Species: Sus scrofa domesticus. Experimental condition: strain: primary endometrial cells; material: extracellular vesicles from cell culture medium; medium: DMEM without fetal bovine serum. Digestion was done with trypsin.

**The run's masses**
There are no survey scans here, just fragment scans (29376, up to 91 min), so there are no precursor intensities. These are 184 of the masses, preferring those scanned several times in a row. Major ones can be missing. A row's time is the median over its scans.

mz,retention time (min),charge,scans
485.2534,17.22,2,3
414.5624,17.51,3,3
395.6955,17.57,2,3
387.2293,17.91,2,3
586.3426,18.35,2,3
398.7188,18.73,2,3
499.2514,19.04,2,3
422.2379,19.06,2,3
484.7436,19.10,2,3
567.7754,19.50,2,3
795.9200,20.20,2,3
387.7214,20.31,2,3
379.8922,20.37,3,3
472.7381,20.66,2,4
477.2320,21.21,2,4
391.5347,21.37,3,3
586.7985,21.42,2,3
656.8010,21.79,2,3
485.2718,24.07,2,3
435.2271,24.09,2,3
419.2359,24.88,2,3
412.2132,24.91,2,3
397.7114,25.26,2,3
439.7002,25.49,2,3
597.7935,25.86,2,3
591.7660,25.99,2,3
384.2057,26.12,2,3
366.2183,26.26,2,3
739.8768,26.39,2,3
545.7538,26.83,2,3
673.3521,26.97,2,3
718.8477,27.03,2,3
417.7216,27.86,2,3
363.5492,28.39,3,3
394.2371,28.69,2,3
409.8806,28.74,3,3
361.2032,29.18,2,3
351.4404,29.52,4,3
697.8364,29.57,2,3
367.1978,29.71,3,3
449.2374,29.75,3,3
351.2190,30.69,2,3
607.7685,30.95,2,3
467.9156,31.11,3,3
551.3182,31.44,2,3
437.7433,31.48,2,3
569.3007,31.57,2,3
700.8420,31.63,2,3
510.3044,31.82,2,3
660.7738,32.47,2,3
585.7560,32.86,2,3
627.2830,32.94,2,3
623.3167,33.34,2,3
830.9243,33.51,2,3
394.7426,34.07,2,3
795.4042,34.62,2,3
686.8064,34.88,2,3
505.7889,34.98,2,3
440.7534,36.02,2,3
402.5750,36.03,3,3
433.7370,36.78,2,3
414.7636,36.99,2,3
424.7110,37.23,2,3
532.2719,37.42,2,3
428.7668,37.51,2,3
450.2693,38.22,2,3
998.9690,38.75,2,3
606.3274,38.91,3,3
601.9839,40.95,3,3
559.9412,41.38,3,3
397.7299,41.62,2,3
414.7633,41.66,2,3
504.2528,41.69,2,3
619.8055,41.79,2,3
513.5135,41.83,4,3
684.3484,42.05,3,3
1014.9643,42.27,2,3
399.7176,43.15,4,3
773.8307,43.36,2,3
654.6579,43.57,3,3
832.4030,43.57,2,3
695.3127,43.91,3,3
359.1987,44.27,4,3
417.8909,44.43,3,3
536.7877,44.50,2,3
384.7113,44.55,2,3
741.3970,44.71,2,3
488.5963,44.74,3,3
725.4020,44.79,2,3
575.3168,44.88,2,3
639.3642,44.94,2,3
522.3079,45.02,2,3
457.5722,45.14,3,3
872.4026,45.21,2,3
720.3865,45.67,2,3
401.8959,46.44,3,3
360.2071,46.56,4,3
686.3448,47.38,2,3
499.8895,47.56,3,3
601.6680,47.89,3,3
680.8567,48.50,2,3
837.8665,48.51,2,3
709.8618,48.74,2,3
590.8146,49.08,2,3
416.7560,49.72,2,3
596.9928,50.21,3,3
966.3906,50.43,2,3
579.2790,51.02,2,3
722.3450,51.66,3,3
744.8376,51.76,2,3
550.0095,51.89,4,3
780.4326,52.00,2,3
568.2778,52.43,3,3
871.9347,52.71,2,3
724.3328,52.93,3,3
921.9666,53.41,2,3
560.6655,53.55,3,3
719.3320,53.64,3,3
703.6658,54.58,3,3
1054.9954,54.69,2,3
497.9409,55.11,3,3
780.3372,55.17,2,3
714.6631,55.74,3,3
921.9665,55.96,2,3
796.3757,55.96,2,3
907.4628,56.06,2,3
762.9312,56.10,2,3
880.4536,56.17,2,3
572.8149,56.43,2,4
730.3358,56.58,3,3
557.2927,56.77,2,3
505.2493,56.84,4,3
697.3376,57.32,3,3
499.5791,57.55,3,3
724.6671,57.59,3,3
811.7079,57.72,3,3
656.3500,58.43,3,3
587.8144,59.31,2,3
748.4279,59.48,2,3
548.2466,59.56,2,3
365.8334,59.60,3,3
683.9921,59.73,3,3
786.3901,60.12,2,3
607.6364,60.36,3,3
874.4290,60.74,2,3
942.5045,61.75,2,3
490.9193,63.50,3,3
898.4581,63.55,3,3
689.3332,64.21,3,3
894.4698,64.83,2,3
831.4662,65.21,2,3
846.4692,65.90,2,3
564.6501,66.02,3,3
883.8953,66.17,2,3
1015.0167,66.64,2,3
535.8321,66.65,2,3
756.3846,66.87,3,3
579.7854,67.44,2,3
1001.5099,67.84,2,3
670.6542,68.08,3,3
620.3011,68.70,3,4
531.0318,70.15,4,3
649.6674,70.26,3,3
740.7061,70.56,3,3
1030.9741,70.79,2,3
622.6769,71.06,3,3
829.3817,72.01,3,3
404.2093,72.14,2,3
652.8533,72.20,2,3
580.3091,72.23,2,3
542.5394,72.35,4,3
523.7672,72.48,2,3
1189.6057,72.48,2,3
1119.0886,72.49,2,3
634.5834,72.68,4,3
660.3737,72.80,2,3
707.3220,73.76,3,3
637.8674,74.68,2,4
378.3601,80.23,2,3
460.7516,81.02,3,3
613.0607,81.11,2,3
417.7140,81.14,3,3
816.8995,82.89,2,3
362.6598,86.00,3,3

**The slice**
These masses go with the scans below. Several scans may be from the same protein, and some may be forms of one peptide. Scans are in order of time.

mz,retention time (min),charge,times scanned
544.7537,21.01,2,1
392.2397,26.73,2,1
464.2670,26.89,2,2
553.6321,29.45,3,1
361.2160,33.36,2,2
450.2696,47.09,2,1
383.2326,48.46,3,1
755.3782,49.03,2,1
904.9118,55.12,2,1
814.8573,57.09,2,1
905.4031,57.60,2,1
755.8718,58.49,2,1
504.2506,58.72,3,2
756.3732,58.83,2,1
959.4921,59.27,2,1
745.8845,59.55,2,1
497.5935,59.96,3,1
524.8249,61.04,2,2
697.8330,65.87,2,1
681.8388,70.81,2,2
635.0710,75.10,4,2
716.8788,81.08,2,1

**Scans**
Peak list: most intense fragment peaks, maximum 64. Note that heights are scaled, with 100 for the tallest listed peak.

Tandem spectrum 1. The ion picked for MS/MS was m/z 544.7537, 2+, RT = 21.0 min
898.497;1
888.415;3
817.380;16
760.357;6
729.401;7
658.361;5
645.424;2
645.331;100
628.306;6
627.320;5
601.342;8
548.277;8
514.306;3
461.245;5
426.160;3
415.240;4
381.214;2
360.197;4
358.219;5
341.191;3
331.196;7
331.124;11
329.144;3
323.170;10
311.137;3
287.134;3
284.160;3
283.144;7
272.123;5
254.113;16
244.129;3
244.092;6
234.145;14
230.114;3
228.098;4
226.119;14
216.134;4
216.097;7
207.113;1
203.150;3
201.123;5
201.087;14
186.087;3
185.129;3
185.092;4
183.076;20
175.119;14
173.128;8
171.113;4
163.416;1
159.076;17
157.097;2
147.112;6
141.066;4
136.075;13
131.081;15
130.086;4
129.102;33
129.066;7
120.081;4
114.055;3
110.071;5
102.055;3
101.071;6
Best match: [Acetyl]-ASAGDPSTGQR
Confidence: almost certain, 99%
Source protein: Ras-related protein Rab-3 (RAB3D, A0A8D1ZCK9)
Ions assigned: y1 175.119 | y3 360.197 | y4 461.245 | y5 548.277 | y6 645.331 | y6²⁺ 323.170 | y7 760.357 | y8 817.380 | y9 888.415 | b1 114.055 | b2 201.087 | b3 272.123 | b4 329.144 | y6-H2O 627.320 | y6-NH3 628.306 | b2-H2O 183.076 | b3-H2O 254.113 | b4-H2O 311.137 | b5-H2O 426.160 | a3 244.129 | internal AG 129.066 | internal SA-CO 131.081 | internal SA-H2O 141.066 | internal PS-CO 157.097 | internal SA 159.076 | internal PS 185.092 | internal GQ 186.087 | internal SAG 216.097 | internal AGD 244.092 | internal TGQ 287.134 | internal SAGD 331.124 | imm. Q 101.071

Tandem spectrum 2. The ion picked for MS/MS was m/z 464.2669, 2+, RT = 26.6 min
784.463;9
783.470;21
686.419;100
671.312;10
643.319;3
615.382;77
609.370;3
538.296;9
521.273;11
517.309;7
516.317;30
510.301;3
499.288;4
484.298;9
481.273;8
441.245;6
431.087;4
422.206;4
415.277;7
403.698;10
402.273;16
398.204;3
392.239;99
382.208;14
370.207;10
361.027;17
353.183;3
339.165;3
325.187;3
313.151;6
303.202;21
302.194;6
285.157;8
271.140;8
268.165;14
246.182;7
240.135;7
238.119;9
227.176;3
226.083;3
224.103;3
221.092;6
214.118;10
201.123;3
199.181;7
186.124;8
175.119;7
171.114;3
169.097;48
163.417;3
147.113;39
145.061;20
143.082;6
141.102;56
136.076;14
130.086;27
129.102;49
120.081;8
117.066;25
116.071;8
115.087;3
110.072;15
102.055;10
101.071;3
Best match: GSPAVNVGVK
Confidence: almost certain, 99%
Source protein: Transthyretin (TTR, P50390)
Ions assigned: y1 147.113 | y2 246.182 | y3 303.202 | y4 402.273 | y5 516.317 | y6 615.382 | y7 686.419 | y8 783.470 | y8²⁺ 392.239 | b2 145.061 | b4 313.151 | y1-H2O 129.102 | y1-NH3 130.086 | y5-NH3 499.288 | b3-H2O 224.103 | a2 117.066 | a3 214.118 | a4 285.157 | internal PA-CO 141.102 | internal PA 169.097 | internal AV 171.114 | internal PAV 268.165 | internal NVG 271.140 | internal VNVG 370.207 | internal PAVN 382.208 | internal PAVNV 481.273 | internal PAVNVG 538.296

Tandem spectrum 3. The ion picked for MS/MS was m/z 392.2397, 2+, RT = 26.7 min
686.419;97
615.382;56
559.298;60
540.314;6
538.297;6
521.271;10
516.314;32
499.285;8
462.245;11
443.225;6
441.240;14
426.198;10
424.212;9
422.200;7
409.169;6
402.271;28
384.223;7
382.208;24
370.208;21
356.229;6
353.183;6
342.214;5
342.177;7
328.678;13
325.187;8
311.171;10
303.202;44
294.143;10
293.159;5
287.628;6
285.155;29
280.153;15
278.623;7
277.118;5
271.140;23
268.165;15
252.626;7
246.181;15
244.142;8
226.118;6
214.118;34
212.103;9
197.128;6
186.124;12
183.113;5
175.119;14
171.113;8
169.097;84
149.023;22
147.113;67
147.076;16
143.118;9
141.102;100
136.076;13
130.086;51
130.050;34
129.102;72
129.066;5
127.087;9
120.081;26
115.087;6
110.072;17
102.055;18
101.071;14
Compared with scan 2, the neutral mass is about 144.05 Da lighter. The peaks in common include that scan's y1, y2, y3, y4, y5, y6 and y7. Moved by the same mass: that scan's b4 to 169.097 (b2 here).
Best match: PAVNVGVK
Confidence: almost certain, 99%
Source protein: Transthyretin (TTR, P50390)
Ions assigned: y1 147.113 | y2 246.181 | y3 303.202 | y4 402.271 | y5 516.314 | y6 615.382 | y7 686.419 | b2 169.097 | b3 268.165 | b4 382.208 | b6 538.297 | y1-H2O 129.102 | y1-NH3 130.086 | y5-NH3 499.285 | b6-NH3 521.271 | a2 141.102 | internal AV-CO 143.118 | internal AV 171.113 | internal VN-CO 186.124 | internal VN 214.118 | internal NVG 271.140 | internal AVN 285.155 | internal VNVG 370.208 | internal AVNV 384.223

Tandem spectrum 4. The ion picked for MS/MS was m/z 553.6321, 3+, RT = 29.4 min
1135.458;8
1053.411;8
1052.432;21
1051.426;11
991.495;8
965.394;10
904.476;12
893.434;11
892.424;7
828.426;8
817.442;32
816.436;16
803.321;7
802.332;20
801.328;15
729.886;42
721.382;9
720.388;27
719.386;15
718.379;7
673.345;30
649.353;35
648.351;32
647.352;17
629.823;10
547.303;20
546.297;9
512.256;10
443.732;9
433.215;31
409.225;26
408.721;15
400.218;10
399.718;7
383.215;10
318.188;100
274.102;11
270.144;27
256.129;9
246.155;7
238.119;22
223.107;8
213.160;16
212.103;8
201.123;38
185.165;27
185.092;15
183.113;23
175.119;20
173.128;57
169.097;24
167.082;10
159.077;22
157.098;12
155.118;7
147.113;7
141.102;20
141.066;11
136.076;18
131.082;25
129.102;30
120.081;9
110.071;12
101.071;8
Best match: TVISSTNSRPTGVPSR
Confidence: about even, 40%
Ions assigned: y1 175.119 | y12²⁺ 629.823 | y13²⁺ 673.345 | y14²⁺ 729.886 | b2 201.123 | b2-H2O 183.113 | a2 173.128

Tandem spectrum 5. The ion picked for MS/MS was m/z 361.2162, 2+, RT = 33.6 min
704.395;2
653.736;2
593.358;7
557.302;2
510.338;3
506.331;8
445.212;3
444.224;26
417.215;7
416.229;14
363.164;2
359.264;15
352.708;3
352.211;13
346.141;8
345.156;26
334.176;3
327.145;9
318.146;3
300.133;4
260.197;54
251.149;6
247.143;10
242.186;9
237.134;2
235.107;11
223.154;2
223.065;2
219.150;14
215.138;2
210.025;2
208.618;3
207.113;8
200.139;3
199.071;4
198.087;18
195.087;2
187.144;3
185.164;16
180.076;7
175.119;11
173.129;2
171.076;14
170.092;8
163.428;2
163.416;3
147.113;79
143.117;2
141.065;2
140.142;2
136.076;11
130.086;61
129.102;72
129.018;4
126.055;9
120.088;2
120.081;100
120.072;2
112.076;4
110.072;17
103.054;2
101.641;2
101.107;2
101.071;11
Best match: unassigned

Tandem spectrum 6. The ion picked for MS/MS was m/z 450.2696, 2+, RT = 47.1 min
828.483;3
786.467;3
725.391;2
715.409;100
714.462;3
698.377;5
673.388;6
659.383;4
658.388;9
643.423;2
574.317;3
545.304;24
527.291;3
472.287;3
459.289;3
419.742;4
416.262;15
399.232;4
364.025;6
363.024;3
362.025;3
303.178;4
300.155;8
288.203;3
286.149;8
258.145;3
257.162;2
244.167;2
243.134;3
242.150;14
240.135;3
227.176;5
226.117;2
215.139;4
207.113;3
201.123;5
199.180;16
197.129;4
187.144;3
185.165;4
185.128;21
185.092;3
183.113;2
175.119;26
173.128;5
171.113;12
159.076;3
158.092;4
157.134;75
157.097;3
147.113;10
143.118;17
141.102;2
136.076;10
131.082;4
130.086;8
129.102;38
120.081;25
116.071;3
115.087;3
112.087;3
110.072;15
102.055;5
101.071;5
Best match: ALGLELQR
Confidence: almost certain, 99%
Source protein: Protocadherin alpha subfamily C, 2 (PCDHAC2, A0A287AAX1)
Ions assigned: y1 175.119 | y2 303.178 | y3 416.262 | y4 545.304 | y5 658.388 | y6 715.409 | b2 185.128 | b3 242.150 | y1-NH3 158.092 | y2-NH3 286.149 | y3-NH3 399.232 | y4-H2O 527.291 | y6-NH3 698.377 | a2 157.134 | internal LG-CO 143.118 | internal LG 171.113 | internal LE-CO 215.139 | internal LE 243.134 | internal GLE 300.155 | imm. Q 101.071 | imm. E 102.055 | imm. R-NH3 112.087

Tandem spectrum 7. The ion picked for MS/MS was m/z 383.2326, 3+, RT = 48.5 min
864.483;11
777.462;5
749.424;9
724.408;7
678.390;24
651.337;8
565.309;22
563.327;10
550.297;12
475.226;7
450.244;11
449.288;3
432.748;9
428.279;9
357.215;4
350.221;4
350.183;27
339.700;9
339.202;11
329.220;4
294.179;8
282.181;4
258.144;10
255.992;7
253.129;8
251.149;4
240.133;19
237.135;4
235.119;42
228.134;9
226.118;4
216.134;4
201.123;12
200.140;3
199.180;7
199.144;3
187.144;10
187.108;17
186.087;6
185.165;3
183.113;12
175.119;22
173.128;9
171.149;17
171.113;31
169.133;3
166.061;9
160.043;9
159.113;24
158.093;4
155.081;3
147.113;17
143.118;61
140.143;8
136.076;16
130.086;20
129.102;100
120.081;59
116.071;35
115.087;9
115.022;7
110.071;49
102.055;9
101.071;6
Best match: LGISVLSKPHP
Confidence: almost certain, 99%
Source protein: Transmembrane protein 14C (LOC100517166, A0A8D1CA45)
Ions assigned: y1 116.071 | y2 253.129 | y3 350.183 | y5 565.309 | y6 678.390 | y6²⁺ 339.700 | y7 777.462 | y8²⁺ 432.748 | b2 171.113 | y2-H2O 235.119 | a2 143.118 | internal GIS-H2O 240.133 | internal GIS 258.144 | internal LSK 329.220 | internal GISV 357.215 | internal SKPH 450.244 | imm. H 110.071

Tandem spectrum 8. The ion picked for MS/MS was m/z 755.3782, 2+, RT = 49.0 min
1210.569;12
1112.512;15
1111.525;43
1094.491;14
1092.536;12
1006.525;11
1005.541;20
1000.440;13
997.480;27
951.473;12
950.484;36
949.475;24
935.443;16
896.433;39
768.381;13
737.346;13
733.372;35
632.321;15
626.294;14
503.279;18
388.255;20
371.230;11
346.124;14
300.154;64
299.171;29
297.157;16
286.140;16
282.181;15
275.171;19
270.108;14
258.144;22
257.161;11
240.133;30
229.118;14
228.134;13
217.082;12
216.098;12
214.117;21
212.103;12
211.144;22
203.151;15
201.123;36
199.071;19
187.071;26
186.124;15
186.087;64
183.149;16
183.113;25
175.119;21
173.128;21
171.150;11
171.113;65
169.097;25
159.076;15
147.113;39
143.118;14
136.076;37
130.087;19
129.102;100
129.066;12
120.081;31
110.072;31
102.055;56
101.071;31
Best match: LGEVNTYTEDLQK
Confidence: almost certain, 99%
Source protein: Apolipoprotein A-IV (APOA4, O46409)
Ions assigned: y1 147.113 | y2 275.171 | y3 388.255 | y4 503.279 | y5 632.321 | y6 733.372 | y7 896.433 | y8 997.480 | y9 1111.525 | b2 171.113 | b3 300.154 | y1-H2O 129.102 | y1-NH3 130.087 | y2-H2O 257.161 | y2-NH3 258.144 | y3-NH3 371.230 | y9-NH3 1094.491 | a2 143.118 | internal GEV 286.140 | internal TED 346.124 | imm. Q 101.071 | imm. E 102.055 | imm. Y 136.076

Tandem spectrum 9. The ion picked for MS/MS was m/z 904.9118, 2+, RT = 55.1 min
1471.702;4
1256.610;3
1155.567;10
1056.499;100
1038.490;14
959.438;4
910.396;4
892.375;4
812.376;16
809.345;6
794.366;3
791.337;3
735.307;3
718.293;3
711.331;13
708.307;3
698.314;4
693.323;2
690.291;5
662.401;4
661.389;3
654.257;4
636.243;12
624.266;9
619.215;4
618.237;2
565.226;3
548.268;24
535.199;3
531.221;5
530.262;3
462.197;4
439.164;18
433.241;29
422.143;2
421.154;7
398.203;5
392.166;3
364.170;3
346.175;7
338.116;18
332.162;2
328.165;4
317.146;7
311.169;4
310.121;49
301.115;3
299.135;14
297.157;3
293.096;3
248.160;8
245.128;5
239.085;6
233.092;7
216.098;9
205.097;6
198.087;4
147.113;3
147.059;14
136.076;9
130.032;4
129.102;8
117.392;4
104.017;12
Best match: C[+71.0371]YTNTVPFTYDGQTK
Confidence: highly likely, 90%
Source protein: Joining chain of multimeric IgA and IgM (JCHAIN, A0A8D0VP72)
Ions assigned: y1 147.113 | y2 248.160 | y4 433.241 | y5 548.268 | y6 711.331 | y7 812.376 | y8 959.438 | y9 1056.499 | y10 1155.567 | y11 1256.610 | y13 1471.702 | b2 338.116 | b3 439.164 | b5 654.257 | y1-H2O 129.102 | y5-H2O 530.262 | y6-H2O 693.323 | y7-H2O 794.366 | y9-H2O 1038.490 | b3-H2O 421.154 | b4-H2O 535.199 | b5-H2O 636.243 | b6-H2O 735.307 | a1 147.059 | a2 310.121 | internal TN-H2O 198.087 | internal TN 216.098 | internal PF 245.128 | internal TNT-H2O 299.135 | internal DGQ 301.115 | internal TNT 317.146 | internal PFT-H2O 328.165 | internal PFT 346.175 | internal PFTYD 624.266 | imm. Y 136.076

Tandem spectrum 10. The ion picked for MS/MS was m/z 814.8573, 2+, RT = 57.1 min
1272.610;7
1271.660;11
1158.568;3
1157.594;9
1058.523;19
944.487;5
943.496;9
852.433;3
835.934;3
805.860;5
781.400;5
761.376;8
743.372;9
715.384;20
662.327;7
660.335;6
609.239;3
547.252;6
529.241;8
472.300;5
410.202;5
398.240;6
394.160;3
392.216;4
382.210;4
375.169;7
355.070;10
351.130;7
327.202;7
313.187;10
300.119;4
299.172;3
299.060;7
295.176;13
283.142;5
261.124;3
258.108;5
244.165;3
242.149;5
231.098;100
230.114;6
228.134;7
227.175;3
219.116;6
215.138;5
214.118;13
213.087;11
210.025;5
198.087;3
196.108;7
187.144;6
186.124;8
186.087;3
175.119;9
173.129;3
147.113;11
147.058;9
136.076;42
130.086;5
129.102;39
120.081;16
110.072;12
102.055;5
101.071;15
Best match: M[+15.9949]VQTALTPDSC[+71.0371]YPD picked at isotope +1
Confidence: more likely than not, 80%
Source protein: Joining chain of multimeric IgA and IgM (JCHAIN, A0A8D0VP72), if the peptide is right
Ions assigned: y2 231.098 | y3 394.160 | b3 375.169 | b5 547.252 | b6 660.335 | b7 761.376 | y2-H2O 213.087 | b5-H2O 529.241 | b7-H2O 743.372 | a2 219.116 | internal PDS 300.119 | imm. Q 101.071 | imm. Y 136.076

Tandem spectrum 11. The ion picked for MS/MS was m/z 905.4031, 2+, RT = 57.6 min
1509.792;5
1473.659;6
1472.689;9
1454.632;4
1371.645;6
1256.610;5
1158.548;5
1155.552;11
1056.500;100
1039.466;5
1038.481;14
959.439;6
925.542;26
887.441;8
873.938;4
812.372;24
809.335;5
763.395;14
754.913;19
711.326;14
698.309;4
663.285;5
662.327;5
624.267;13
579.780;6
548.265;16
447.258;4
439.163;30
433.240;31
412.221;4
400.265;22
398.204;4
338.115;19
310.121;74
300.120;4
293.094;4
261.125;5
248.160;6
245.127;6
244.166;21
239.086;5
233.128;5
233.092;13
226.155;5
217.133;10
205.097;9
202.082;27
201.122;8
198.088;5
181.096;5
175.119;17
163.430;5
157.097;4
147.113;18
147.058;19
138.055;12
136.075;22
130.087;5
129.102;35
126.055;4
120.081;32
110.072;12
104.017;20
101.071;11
Compared with scan 9, this peptide measures about 0.98 Da heavier. Shared peaks include that scan's y4, y5, y6, y7, y8, y9, y10 and y11. Moved by the same mass: scan 9's y13 to 1472.689.
Best match: C[+71.0371]YTN[+0.9840]TVPFTYDGQTK
Confidence: highly likely, 90%
Source protein: Joining chain of multimeric IgA and IgM (JCHAIN, A0A8D0VP72)
Ions assigned: y1 147.113 | y2 248.160 | y4 433.240 | y5 548.265 | y6 711.326 | y7 812.372 | y8 959.439 | y9 1056.500 | y10 1155.552 | y11 1256.610 | y12 1371.645 | y13 1472.689 | b2 338.115 | b3 439.163 | y1-H2O 129.102 | y1-NH3 130.087 | y9-H2O 1038.481 | y9-NH3 1039.466 | a1 147.058 | a2 310.121 | internal TV 201.122 | internal PF-CO 217.133 | internal PF 245.127 | internal PFTYD 624.267 | imm. Q 101.071 | imm. F 120.081 | imm. Y 136.075

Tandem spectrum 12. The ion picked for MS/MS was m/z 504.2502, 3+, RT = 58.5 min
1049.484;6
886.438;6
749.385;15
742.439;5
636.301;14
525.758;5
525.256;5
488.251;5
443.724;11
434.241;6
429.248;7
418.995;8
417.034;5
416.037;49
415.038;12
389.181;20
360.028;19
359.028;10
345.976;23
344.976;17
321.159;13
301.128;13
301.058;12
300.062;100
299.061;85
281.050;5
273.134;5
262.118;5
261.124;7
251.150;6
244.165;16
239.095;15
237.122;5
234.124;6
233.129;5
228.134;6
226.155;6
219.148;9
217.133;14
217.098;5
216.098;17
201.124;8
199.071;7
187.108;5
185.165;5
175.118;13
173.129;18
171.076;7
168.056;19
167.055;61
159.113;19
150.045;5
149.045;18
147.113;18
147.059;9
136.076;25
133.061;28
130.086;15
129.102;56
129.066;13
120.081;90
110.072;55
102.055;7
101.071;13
Best match: TNFVYHLSDLC[+71.0371]K
Confidence: highly likely, 90%
Source protein: Joining chain of multimeric IgA and IgM (JCHAIN, A0A8D0VP72)
Ions assigned: y1 147.113 | y2 321.159 | y3 434.241 | y5 636.301 | y6 749.385 | y7 886.438 | y7²⁺ 443.724 | y8²⁺ 525.256 | b2 216.098 | y1-H2O 129.102 | y1-NH3 130.086 | b2-NH3 199.071 | imm. H 110.072 | imm. F 120.081 | imm. Y 136.076 | y8²⁺ M+1 525.758

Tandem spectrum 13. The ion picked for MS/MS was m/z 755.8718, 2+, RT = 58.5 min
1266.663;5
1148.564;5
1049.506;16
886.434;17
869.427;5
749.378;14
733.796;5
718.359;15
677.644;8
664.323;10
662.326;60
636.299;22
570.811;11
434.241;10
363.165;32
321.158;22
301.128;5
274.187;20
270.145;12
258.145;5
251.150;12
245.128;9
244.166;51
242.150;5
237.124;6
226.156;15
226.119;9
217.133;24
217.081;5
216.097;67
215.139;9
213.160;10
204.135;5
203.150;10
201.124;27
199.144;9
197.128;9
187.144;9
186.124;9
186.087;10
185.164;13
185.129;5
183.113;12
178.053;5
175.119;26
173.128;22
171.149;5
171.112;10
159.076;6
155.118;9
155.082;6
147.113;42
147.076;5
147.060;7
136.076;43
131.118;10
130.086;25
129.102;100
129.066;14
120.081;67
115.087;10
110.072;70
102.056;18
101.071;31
The same neutral mass as scan 12, at another charge and at about the same time. Shared peaks include that scan's b2, y1, y2, y3, y5, y6 and y7.
Best match: TNFVYHLSDLC[+71.0371]K
Confidence: highly likely, 90%
Source protein: Joining chain of multimeric IgA and IgM (JCHAIN, A0A8D0VP72)
Ions assigned: y1 147.113 | y2 321.158 | y3 434.241 | y5 636.299 | y6 749.378 | y7 886.434 | y8 1049.506 | y9 1148.564 | b2 216.097 | b3 363.165 | y1-H2O 129.102 | y1-NH3 130.086 | imm. H 110.072 | imm. F 120.081 | imm. Y 136.076

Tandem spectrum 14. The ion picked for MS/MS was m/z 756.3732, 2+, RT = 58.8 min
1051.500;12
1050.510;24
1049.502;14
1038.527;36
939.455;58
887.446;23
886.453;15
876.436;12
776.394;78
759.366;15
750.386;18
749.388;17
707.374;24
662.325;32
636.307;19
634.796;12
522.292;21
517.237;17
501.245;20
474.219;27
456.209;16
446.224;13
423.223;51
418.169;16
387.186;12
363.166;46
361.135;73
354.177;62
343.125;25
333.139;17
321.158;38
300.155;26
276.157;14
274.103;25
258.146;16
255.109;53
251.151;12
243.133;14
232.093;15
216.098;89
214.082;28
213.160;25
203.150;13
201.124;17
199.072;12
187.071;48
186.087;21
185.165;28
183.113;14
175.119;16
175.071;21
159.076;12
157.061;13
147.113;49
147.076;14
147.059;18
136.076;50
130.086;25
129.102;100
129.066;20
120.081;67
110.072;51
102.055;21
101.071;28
Best match: TNFVYHLSDLC[+71.0371]K picked at isotope +1
Confidence: highly likely, 90%
Source protein: Joining chain of multimeric IgA and IgM (JCHAIN, A0A8D0VP72)
Ions assigned: y1 147.113 | y2 321.158 | y5 636.307 | y6 749.388 | y7 886.453 | y8 1049.502 | b2 216.098 | b3 363.166 | y1-H2O 129.102 | y1-NH3 130.086 | b2-NH3 199.072 | internal YHLS 501.245 | imm. H 110.072 | imm. F 120.081 | imm. Y 136.076 | y6 M+1 750.386 | y8 M+1 1050.510

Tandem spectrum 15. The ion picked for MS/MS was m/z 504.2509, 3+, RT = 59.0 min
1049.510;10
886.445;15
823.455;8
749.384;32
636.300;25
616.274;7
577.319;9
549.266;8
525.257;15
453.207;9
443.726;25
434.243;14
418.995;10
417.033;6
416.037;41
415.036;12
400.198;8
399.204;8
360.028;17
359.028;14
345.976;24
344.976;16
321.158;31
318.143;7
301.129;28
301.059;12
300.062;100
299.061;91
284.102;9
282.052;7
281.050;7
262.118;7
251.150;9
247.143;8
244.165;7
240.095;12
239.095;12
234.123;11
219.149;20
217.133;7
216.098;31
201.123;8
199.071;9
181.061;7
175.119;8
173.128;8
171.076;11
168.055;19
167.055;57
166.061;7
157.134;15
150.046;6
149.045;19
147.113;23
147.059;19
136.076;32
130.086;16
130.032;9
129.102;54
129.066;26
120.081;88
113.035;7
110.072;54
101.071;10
Same neutral mass as scan 13, at another charge. The peaks in common include scan 13's b2, y1, y2, y3, y5, y6, y7 and y8.
Best match: TNFVYHLSDLC[+71.0371]K
Confidence: highly likely, 90%
Source protein: Joining chain of multimeric IgA and IgM (JCHAIN, A0A8D0VP72)
Ions assigned: y1 147.113 | y2 321.158 | y3 434.243 | y4 549.266 | y5 636.300 | y6 749.384 | y7 886.445 | y7²⁺ 443.726 | y8 1049.510 | y8²⁺ 525.257 | b2 216.098 | y1-H2O 129.102 | y1-NH3 130.086 | b2-NH3 199.071 | internal VYH 400.198 | internal HLSD 453.207 | imm. H 110.072 | imm. F 120.081 | imm. Y 136.076

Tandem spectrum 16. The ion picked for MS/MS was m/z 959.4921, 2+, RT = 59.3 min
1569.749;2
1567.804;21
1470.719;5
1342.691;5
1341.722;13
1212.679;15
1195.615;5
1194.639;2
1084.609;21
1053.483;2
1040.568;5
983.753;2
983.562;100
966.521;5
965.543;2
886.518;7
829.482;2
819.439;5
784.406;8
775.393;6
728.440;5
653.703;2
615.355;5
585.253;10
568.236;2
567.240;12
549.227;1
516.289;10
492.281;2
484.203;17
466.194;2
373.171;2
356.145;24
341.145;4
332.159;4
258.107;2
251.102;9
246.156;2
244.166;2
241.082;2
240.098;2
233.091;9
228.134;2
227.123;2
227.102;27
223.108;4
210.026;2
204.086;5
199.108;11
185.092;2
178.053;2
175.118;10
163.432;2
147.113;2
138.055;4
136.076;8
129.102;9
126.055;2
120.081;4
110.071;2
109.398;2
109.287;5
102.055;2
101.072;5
Best match: YSVPEEQTPGTLVGNVAR picked at isotope +1
Confidence: almost certain, 99%
Source protein: Protocadherin alpha subfamily C, 2 (PCDHAC2, A0A287AAX1)
Ions assigned: y1 175.118 | y2 246.156 | y5 516.289 | y6 615.355 | y7 728.440 | y8 829.482 | y9 886.518 | y10 983.562 | y10²⁺ 492.281 | y11 1084.609 | y12 1212.679 | y13 1341.722 | y15 1567.804 | y15²⁺ 784.406 | b2 251.102 | y10-H2O 965.543 | b2-H2O 233.091 | b3-H2O 332.159 | a2 223.108 | internal TP 199.108 | internal PE 227.102 | internal EQ-H2O 240.098 | internal EQ 258.107 | internal PEE 356.145 | internal PEEQ 484.203 | internal PEEQT 585.253 | imm. Q 101.072 | imm. E 102.055 | imm. Y 136.076

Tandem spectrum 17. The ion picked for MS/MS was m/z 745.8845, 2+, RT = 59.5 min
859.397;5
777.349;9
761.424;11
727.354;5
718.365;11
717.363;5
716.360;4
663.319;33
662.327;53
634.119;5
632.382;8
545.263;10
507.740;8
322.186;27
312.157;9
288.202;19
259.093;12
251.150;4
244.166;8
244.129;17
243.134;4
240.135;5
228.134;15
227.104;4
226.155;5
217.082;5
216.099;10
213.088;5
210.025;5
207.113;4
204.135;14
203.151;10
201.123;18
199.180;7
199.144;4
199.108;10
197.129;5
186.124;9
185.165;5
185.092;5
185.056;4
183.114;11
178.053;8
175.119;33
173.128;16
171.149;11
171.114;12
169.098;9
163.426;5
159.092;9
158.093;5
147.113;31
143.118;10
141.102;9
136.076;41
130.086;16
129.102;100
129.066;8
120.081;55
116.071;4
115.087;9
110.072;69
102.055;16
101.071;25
Best match: KAADGTWEPFALGK
Confidence: highly likely, 90%
Source protein: Transthyretin (TTR, P50390)
Ions assigned: y1 147.113 | y2 204.135 | y6 632.382 | y7 761.424 | b8 859.397 | y1-H2O 129.102 | y1-NH3 130.086 | y2-H2O 186.124 | b2-NH3 183.114 | imm. E 102.055 | imm. F 120.081 | imm. W 159.092

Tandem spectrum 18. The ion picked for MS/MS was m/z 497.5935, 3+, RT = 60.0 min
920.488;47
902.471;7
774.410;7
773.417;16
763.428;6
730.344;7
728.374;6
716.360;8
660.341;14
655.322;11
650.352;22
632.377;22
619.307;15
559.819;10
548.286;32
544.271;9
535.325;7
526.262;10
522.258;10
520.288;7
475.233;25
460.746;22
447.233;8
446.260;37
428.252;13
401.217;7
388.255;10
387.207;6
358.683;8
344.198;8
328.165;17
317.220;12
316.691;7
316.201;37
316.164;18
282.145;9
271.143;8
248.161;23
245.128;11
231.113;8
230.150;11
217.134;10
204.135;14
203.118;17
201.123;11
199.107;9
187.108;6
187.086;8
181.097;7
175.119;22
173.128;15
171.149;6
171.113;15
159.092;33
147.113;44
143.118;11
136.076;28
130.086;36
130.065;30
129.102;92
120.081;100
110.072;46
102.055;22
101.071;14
Same neutral mass as scan 17, at another charge and at about the same time. Shared peaks include that scan's y1, y2 and y6.
Best match: KAADGTWEPFALGK
Confidence: almost certain, 99%
Source protein: Transthyretin (TTR, P50390)
Ions assigned: y1 147.113 | y2 204.135 | y3 317.220 | y4 388.255 | y5 535.325 | y6 632.377 | y6²⁺ 316.691 | b6 544.271 | b7 730.344 | y1-H2O 129.102 | y1-NH3 130.086 | y2-NH3 187.108 | b6-H2O 526.262 | internal PFA 316.164 | imm. E 102.055 | imm. F 120.081 | imm. W 159.092

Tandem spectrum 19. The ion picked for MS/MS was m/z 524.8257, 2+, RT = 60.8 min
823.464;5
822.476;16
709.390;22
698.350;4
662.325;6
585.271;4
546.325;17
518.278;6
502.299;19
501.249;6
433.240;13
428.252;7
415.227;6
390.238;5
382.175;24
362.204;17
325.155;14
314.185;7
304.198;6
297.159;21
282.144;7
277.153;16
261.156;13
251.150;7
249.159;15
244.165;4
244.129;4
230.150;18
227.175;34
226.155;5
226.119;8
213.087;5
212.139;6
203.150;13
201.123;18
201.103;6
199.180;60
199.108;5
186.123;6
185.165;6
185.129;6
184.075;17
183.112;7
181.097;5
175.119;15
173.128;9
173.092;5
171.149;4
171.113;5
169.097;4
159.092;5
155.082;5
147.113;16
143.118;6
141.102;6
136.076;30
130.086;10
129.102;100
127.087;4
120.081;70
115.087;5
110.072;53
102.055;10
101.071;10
Best match: LLIYLATNK
Confidence: more likely than not, 75%
Ions assigned: y1 147.113 | y2 261.156 | y3 362.204 | y4 433.240 | y5 546.325 | y6 709.390 | y7 822.476 | b2 227.175 | y1-H2O 129.102 | y1-NH3 130.086 | y2-NH3 244.129 | y4-H2O 415.227 | a2 199.180 | internal LIY 390.238 | imm. Y 136.076

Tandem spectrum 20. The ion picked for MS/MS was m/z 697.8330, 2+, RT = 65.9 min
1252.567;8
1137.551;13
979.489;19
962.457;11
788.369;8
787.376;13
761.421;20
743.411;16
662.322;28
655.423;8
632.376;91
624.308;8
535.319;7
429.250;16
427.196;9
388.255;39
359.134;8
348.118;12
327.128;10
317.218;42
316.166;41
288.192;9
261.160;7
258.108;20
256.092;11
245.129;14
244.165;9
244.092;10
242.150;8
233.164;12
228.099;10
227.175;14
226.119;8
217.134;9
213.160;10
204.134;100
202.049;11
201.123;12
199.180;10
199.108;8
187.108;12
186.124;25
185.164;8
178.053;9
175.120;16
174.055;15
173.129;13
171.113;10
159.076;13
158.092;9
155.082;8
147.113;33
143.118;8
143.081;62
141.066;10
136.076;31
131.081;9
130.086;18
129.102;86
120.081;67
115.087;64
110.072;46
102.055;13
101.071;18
Relative to scan 17, the neutral mass is about 96.10 Da lighter. Shared peaks include that scan's y1, y2, y6 and y7.
Best match: AADGTW[Dioxidation]EPFALGK
Confidence: highly likely, 90%
Source protein: Transthyretin (TTR, P50390)
Ions assigned: y1 147.113 | y2 204.134 | y3 317.218 | y4 388.255 | y5 535.319 | y6 632.376 | y7 761.421 | y8 979.489 | y10 1137.551 | b2 143.081 | b3 258.108 | y1-H2O 129.102 | y1-NH3 130.086 | y2-H2O 186.124 | y2-NH3 187.108 | y7-H2O 743.411 | y8-NH3 962.457 | a2 115.087 | internal GT-CO 131.081 | internal GT-H2O 141.066 | internal LG-CO 143.118 | internal GT 159.076 | internal LG 171.113 | internal PF-CO 217.134 | internal ALG 242.150 | internal ADG 244.092 | internal PF 245.129 | internal PFA 316.166 | internal W[Dioxidation]E 348.118 | internal PFAL 429.250 | imm. E 102.055 | imm. F 120.081

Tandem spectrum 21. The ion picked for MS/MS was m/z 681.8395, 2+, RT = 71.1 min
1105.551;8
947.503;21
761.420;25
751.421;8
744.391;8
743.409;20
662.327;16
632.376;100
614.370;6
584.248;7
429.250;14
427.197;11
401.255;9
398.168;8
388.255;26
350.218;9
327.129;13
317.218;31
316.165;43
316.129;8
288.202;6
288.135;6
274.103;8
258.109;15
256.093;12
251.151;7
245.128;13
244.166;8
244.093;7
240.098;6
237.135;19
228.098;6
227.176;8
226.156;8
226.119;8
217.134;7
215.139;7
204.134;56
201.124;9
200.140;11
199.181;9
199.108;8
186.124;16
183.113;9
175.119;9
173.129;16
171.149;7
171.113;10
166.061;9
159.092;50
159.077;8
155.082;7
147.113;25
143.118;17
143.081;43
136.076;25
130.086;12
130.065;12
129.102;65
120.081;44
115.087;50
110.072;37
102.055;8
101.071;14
Relative to scan 20, the neutral mass is about 31.99 Da lighter. Recurring here: that scan's b2, b3, y1, y2, y3, y4, y6 and y7. Moved by the same mass: that scan's y8 to 947.503.
Best match: AADGTWEPFALGK
Confidence: almost certain, 99%
Source protein: Transthyretin (TTR, P50390)
Ions assigned: y1 147.113 | y2 204.134 | y3 317.218 | y4 388.255 | y6 632.376 | y7 761.420 | y8 947.503 | b2 143.081 | b3 258.109 | y1-H2O 129.102 | y1-NH3 130.086 | y2-H2O 186.124 | y7-H2O 743.409 | y7-NH3 744.391 | b3-H2O 240.098 | b5-H2O 398.168 | b6-H2O 584.248 | a2 115.087 | internal LG-CO 143.118 | internal GT 159.077 | internal LG 171.113 | internal PF-CO 217.134 | internal ADG 244.093 | internal PF 245.128 | internal DGT-H2O 256.093 | internal DGT 274.103 | internal TW 288.135 | internal WE 316.129 | internal PFA 316.165 | internal PFAL 429.250 | imm. E 102.055 | imm. F 120.081 | imm. W 159.092

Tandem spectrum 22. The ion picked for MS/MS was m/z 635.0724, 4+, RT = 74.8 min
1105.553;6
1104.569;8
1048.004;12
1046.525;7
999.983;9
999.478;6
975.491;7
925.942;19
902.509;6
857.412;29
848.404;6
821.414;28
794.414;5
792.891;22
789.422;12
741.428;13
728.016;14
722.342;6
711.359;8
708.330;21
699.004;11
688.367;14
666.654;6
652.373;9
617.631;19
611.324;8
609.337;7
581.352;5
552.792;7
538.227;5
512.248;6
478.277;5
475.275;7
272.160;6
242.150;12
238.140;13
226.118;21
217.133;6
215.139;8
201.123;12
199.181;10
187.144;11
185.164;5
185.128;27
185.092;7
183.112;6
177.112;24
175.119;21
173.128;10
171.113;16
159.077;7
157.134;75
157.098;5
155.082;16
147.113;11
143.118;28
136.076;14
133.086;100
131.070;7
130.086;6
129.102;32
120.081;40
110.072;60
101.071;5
Best match: ALGISPFHEYAEVVFTANDSGRR picked at isotope +1
Confidence: almost certain, 99%
Source protein: Transthyretin (TTR, P50390)
Ions assigned: y1 175.119 | y3³⁺ 130.086 | y4 475.275 | y4²⁺ 238.140 | y9²⁺ 512.248 | y11²⁺ 611.324 | y13²⁺ 711.359 | y14²⁺ 792.891 | y15²⁺ 857.412 | y16²⁺ 925.942 | y16³⁺ 617.631 | y17²⁺ 999.478 | y17³⁺ 666.654 | y18²⁺ 1048.004 | y18³⁺ 699.004 | y19³⁺ 728.016 | b2 185.128 | b3 242.150 | y15-H2O²⁺ 848.404 | a2 157.134 | internal LG-CO 143.118 | internal SP-CO 157.098 | internal LG 171.113 | internal IS-CO 173.128 | internal IS-H2O 183.112 | internal SP 185.092 | internal IS 201.123 | imm. H 110.072 | imm. F 120.081 | imm. Y 136.076 | y17²⁺ M+1 999.983

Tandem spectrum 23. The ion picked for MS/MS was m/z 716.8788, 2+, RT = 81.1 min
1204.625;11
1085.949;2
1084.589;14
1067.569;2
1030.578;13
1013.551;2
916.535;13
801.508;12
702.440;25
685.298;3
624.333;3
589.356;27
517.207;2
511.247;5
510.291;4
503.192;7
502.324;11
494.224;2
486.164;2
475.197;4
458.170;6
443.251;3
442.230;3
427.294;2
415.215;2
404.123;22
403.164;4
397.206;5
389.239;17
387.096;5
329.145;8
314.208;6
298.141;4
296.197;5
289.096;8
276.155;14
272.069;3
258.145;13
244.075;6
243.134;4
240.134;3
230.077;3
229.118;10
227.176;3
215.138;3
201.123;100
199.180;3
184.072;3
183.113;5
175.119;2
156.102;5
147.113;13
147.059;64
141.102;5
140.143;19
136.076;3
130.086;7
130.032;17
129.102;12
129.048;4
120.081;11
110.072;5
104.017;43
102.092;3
Best match: DIC[+71.0371]NDVLSLLEK
Confidence: highly likely, 90%
Source protein: Tyrosine 3-monooxygenase/tryptophan 5-monooxygenase activation protein zeta (YWHAZ, A0A8D0K004)
Ions assigned: y1 147.113 | y2 276.155 | y3 389.239 | y4 502.324 | y5 589.356 | y6 702.440 | y7 801.508 | y8 916.535 | y9 1030.578 | y10 1204.625 | b2 229.118 | b3 403.164 | b4 517.207 | y1-H2O 129.102 | y1-NH3 130.086 | y2-H2O 258.145 | y9-NH3 1013.551 | a2 201.123 | internal LL-CO 199.180 | internal LE-CO 215.138 | internal LL 227.176 | internal ND 230.077 | internal LE 243.134 | internal C[+71.0371]N 289.096 | internal LSL-H2O 296.197 | internal LSL 314.208 | internal NDV 329.145 | internal C[+71.0371]ND 404.123 | internal LSLL 427.294 | internal NDVL 442.230 | internal SLLE 443.251 | internal C[+71.0371]NDV 503.192

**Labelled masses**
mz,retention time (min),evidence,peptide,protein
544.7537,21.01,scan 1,[Acetyl]-ASAGDPSTGQR,RAB3D
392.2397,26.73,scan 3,PAVNVGVK,TTR
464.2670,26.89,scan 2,GSPAVNVGVK,TTR
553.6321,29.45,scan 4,TVISSTNSRPTGVPSR (only a guess),-
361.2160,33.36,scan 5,unassigned,-
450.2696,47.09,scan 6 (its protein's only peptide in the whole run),ALGLELQR,PCDHAC2 (rests on one peptide)
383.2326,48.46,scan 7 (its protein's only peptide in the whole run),LGISVLSKPHP,Transmembrane protein 14C (A0A8D1CA45) (rests on one peptide)
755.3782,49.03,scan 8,LGEVNTYTEDLQK,APOA4
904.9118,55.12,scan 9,C[+71.0371]YTNTVPFTYDGQTK,JCHAIN
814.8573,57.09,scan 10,M[+15.9949]VQTALTPDSC[+71.0371]YPD picked at isotope +1 (uncertain),"JCHAIN, if the peptide is right"
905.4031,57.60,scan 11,C[+71.0371]YTN[+0.9840]TVPFTYDGQTK,JCHAIN
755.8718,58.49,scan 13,TNFVYHLSDLC[+71.0371]K,JCHAIN
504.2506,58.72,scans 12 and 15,TNFVYHLSDLC[+71.0371]K,JCHAIN
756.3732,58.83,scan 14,TNFVYHLSDLC[+71.0371]K picked at isotope +1,JCHAIN
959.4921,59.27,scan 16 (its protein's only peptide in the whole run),YSVPEEQTPGTLVGNVAR picked at isotope +1,PCDHAC2 (rests on one peptide)
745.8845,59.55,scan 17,KAADGTWEPFALGK,TTR
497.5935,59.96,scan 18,KAADGTWEPFALGK,TTR
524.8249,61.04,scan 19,LLIYLATNK (uncertain),-
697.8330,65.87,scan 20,AADGTW[Dioxidation]EPFALGK,TTR
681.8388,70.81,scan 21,AADGTWEPFALGK,TTR
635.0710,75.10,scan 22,ALGISPFHEYAEVVFTANDSGRR picked at isotope +1,TTR
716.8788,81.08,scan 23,DIC[+71.0371]NDVLSLLEK,YWHAZ

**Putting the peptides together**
- Scans 2, 3, 17, 18, 20, 21 and 22: 5 peptides of Transthyretin (TTR, P50390). These scans cover residues 42-51, 55-68 and 101-123 of its 150 residues.
- Scans 6 and 16: 2 peptides of Protocadherin alpha subfamily C, 2 (PCDHAC2, A0A287AAX1). These scans cover residues 46-71 of its 1007 residues.
- Scans 9, 11, 12, 13, 14 and 15: 2 peptides of Joining chain of multimeric IgA and IgM (JCHAIN, A0A8D0VP72). These scans cover residues 110-121 and 158-172 of its 186 residues. Scan 10 may belong here too.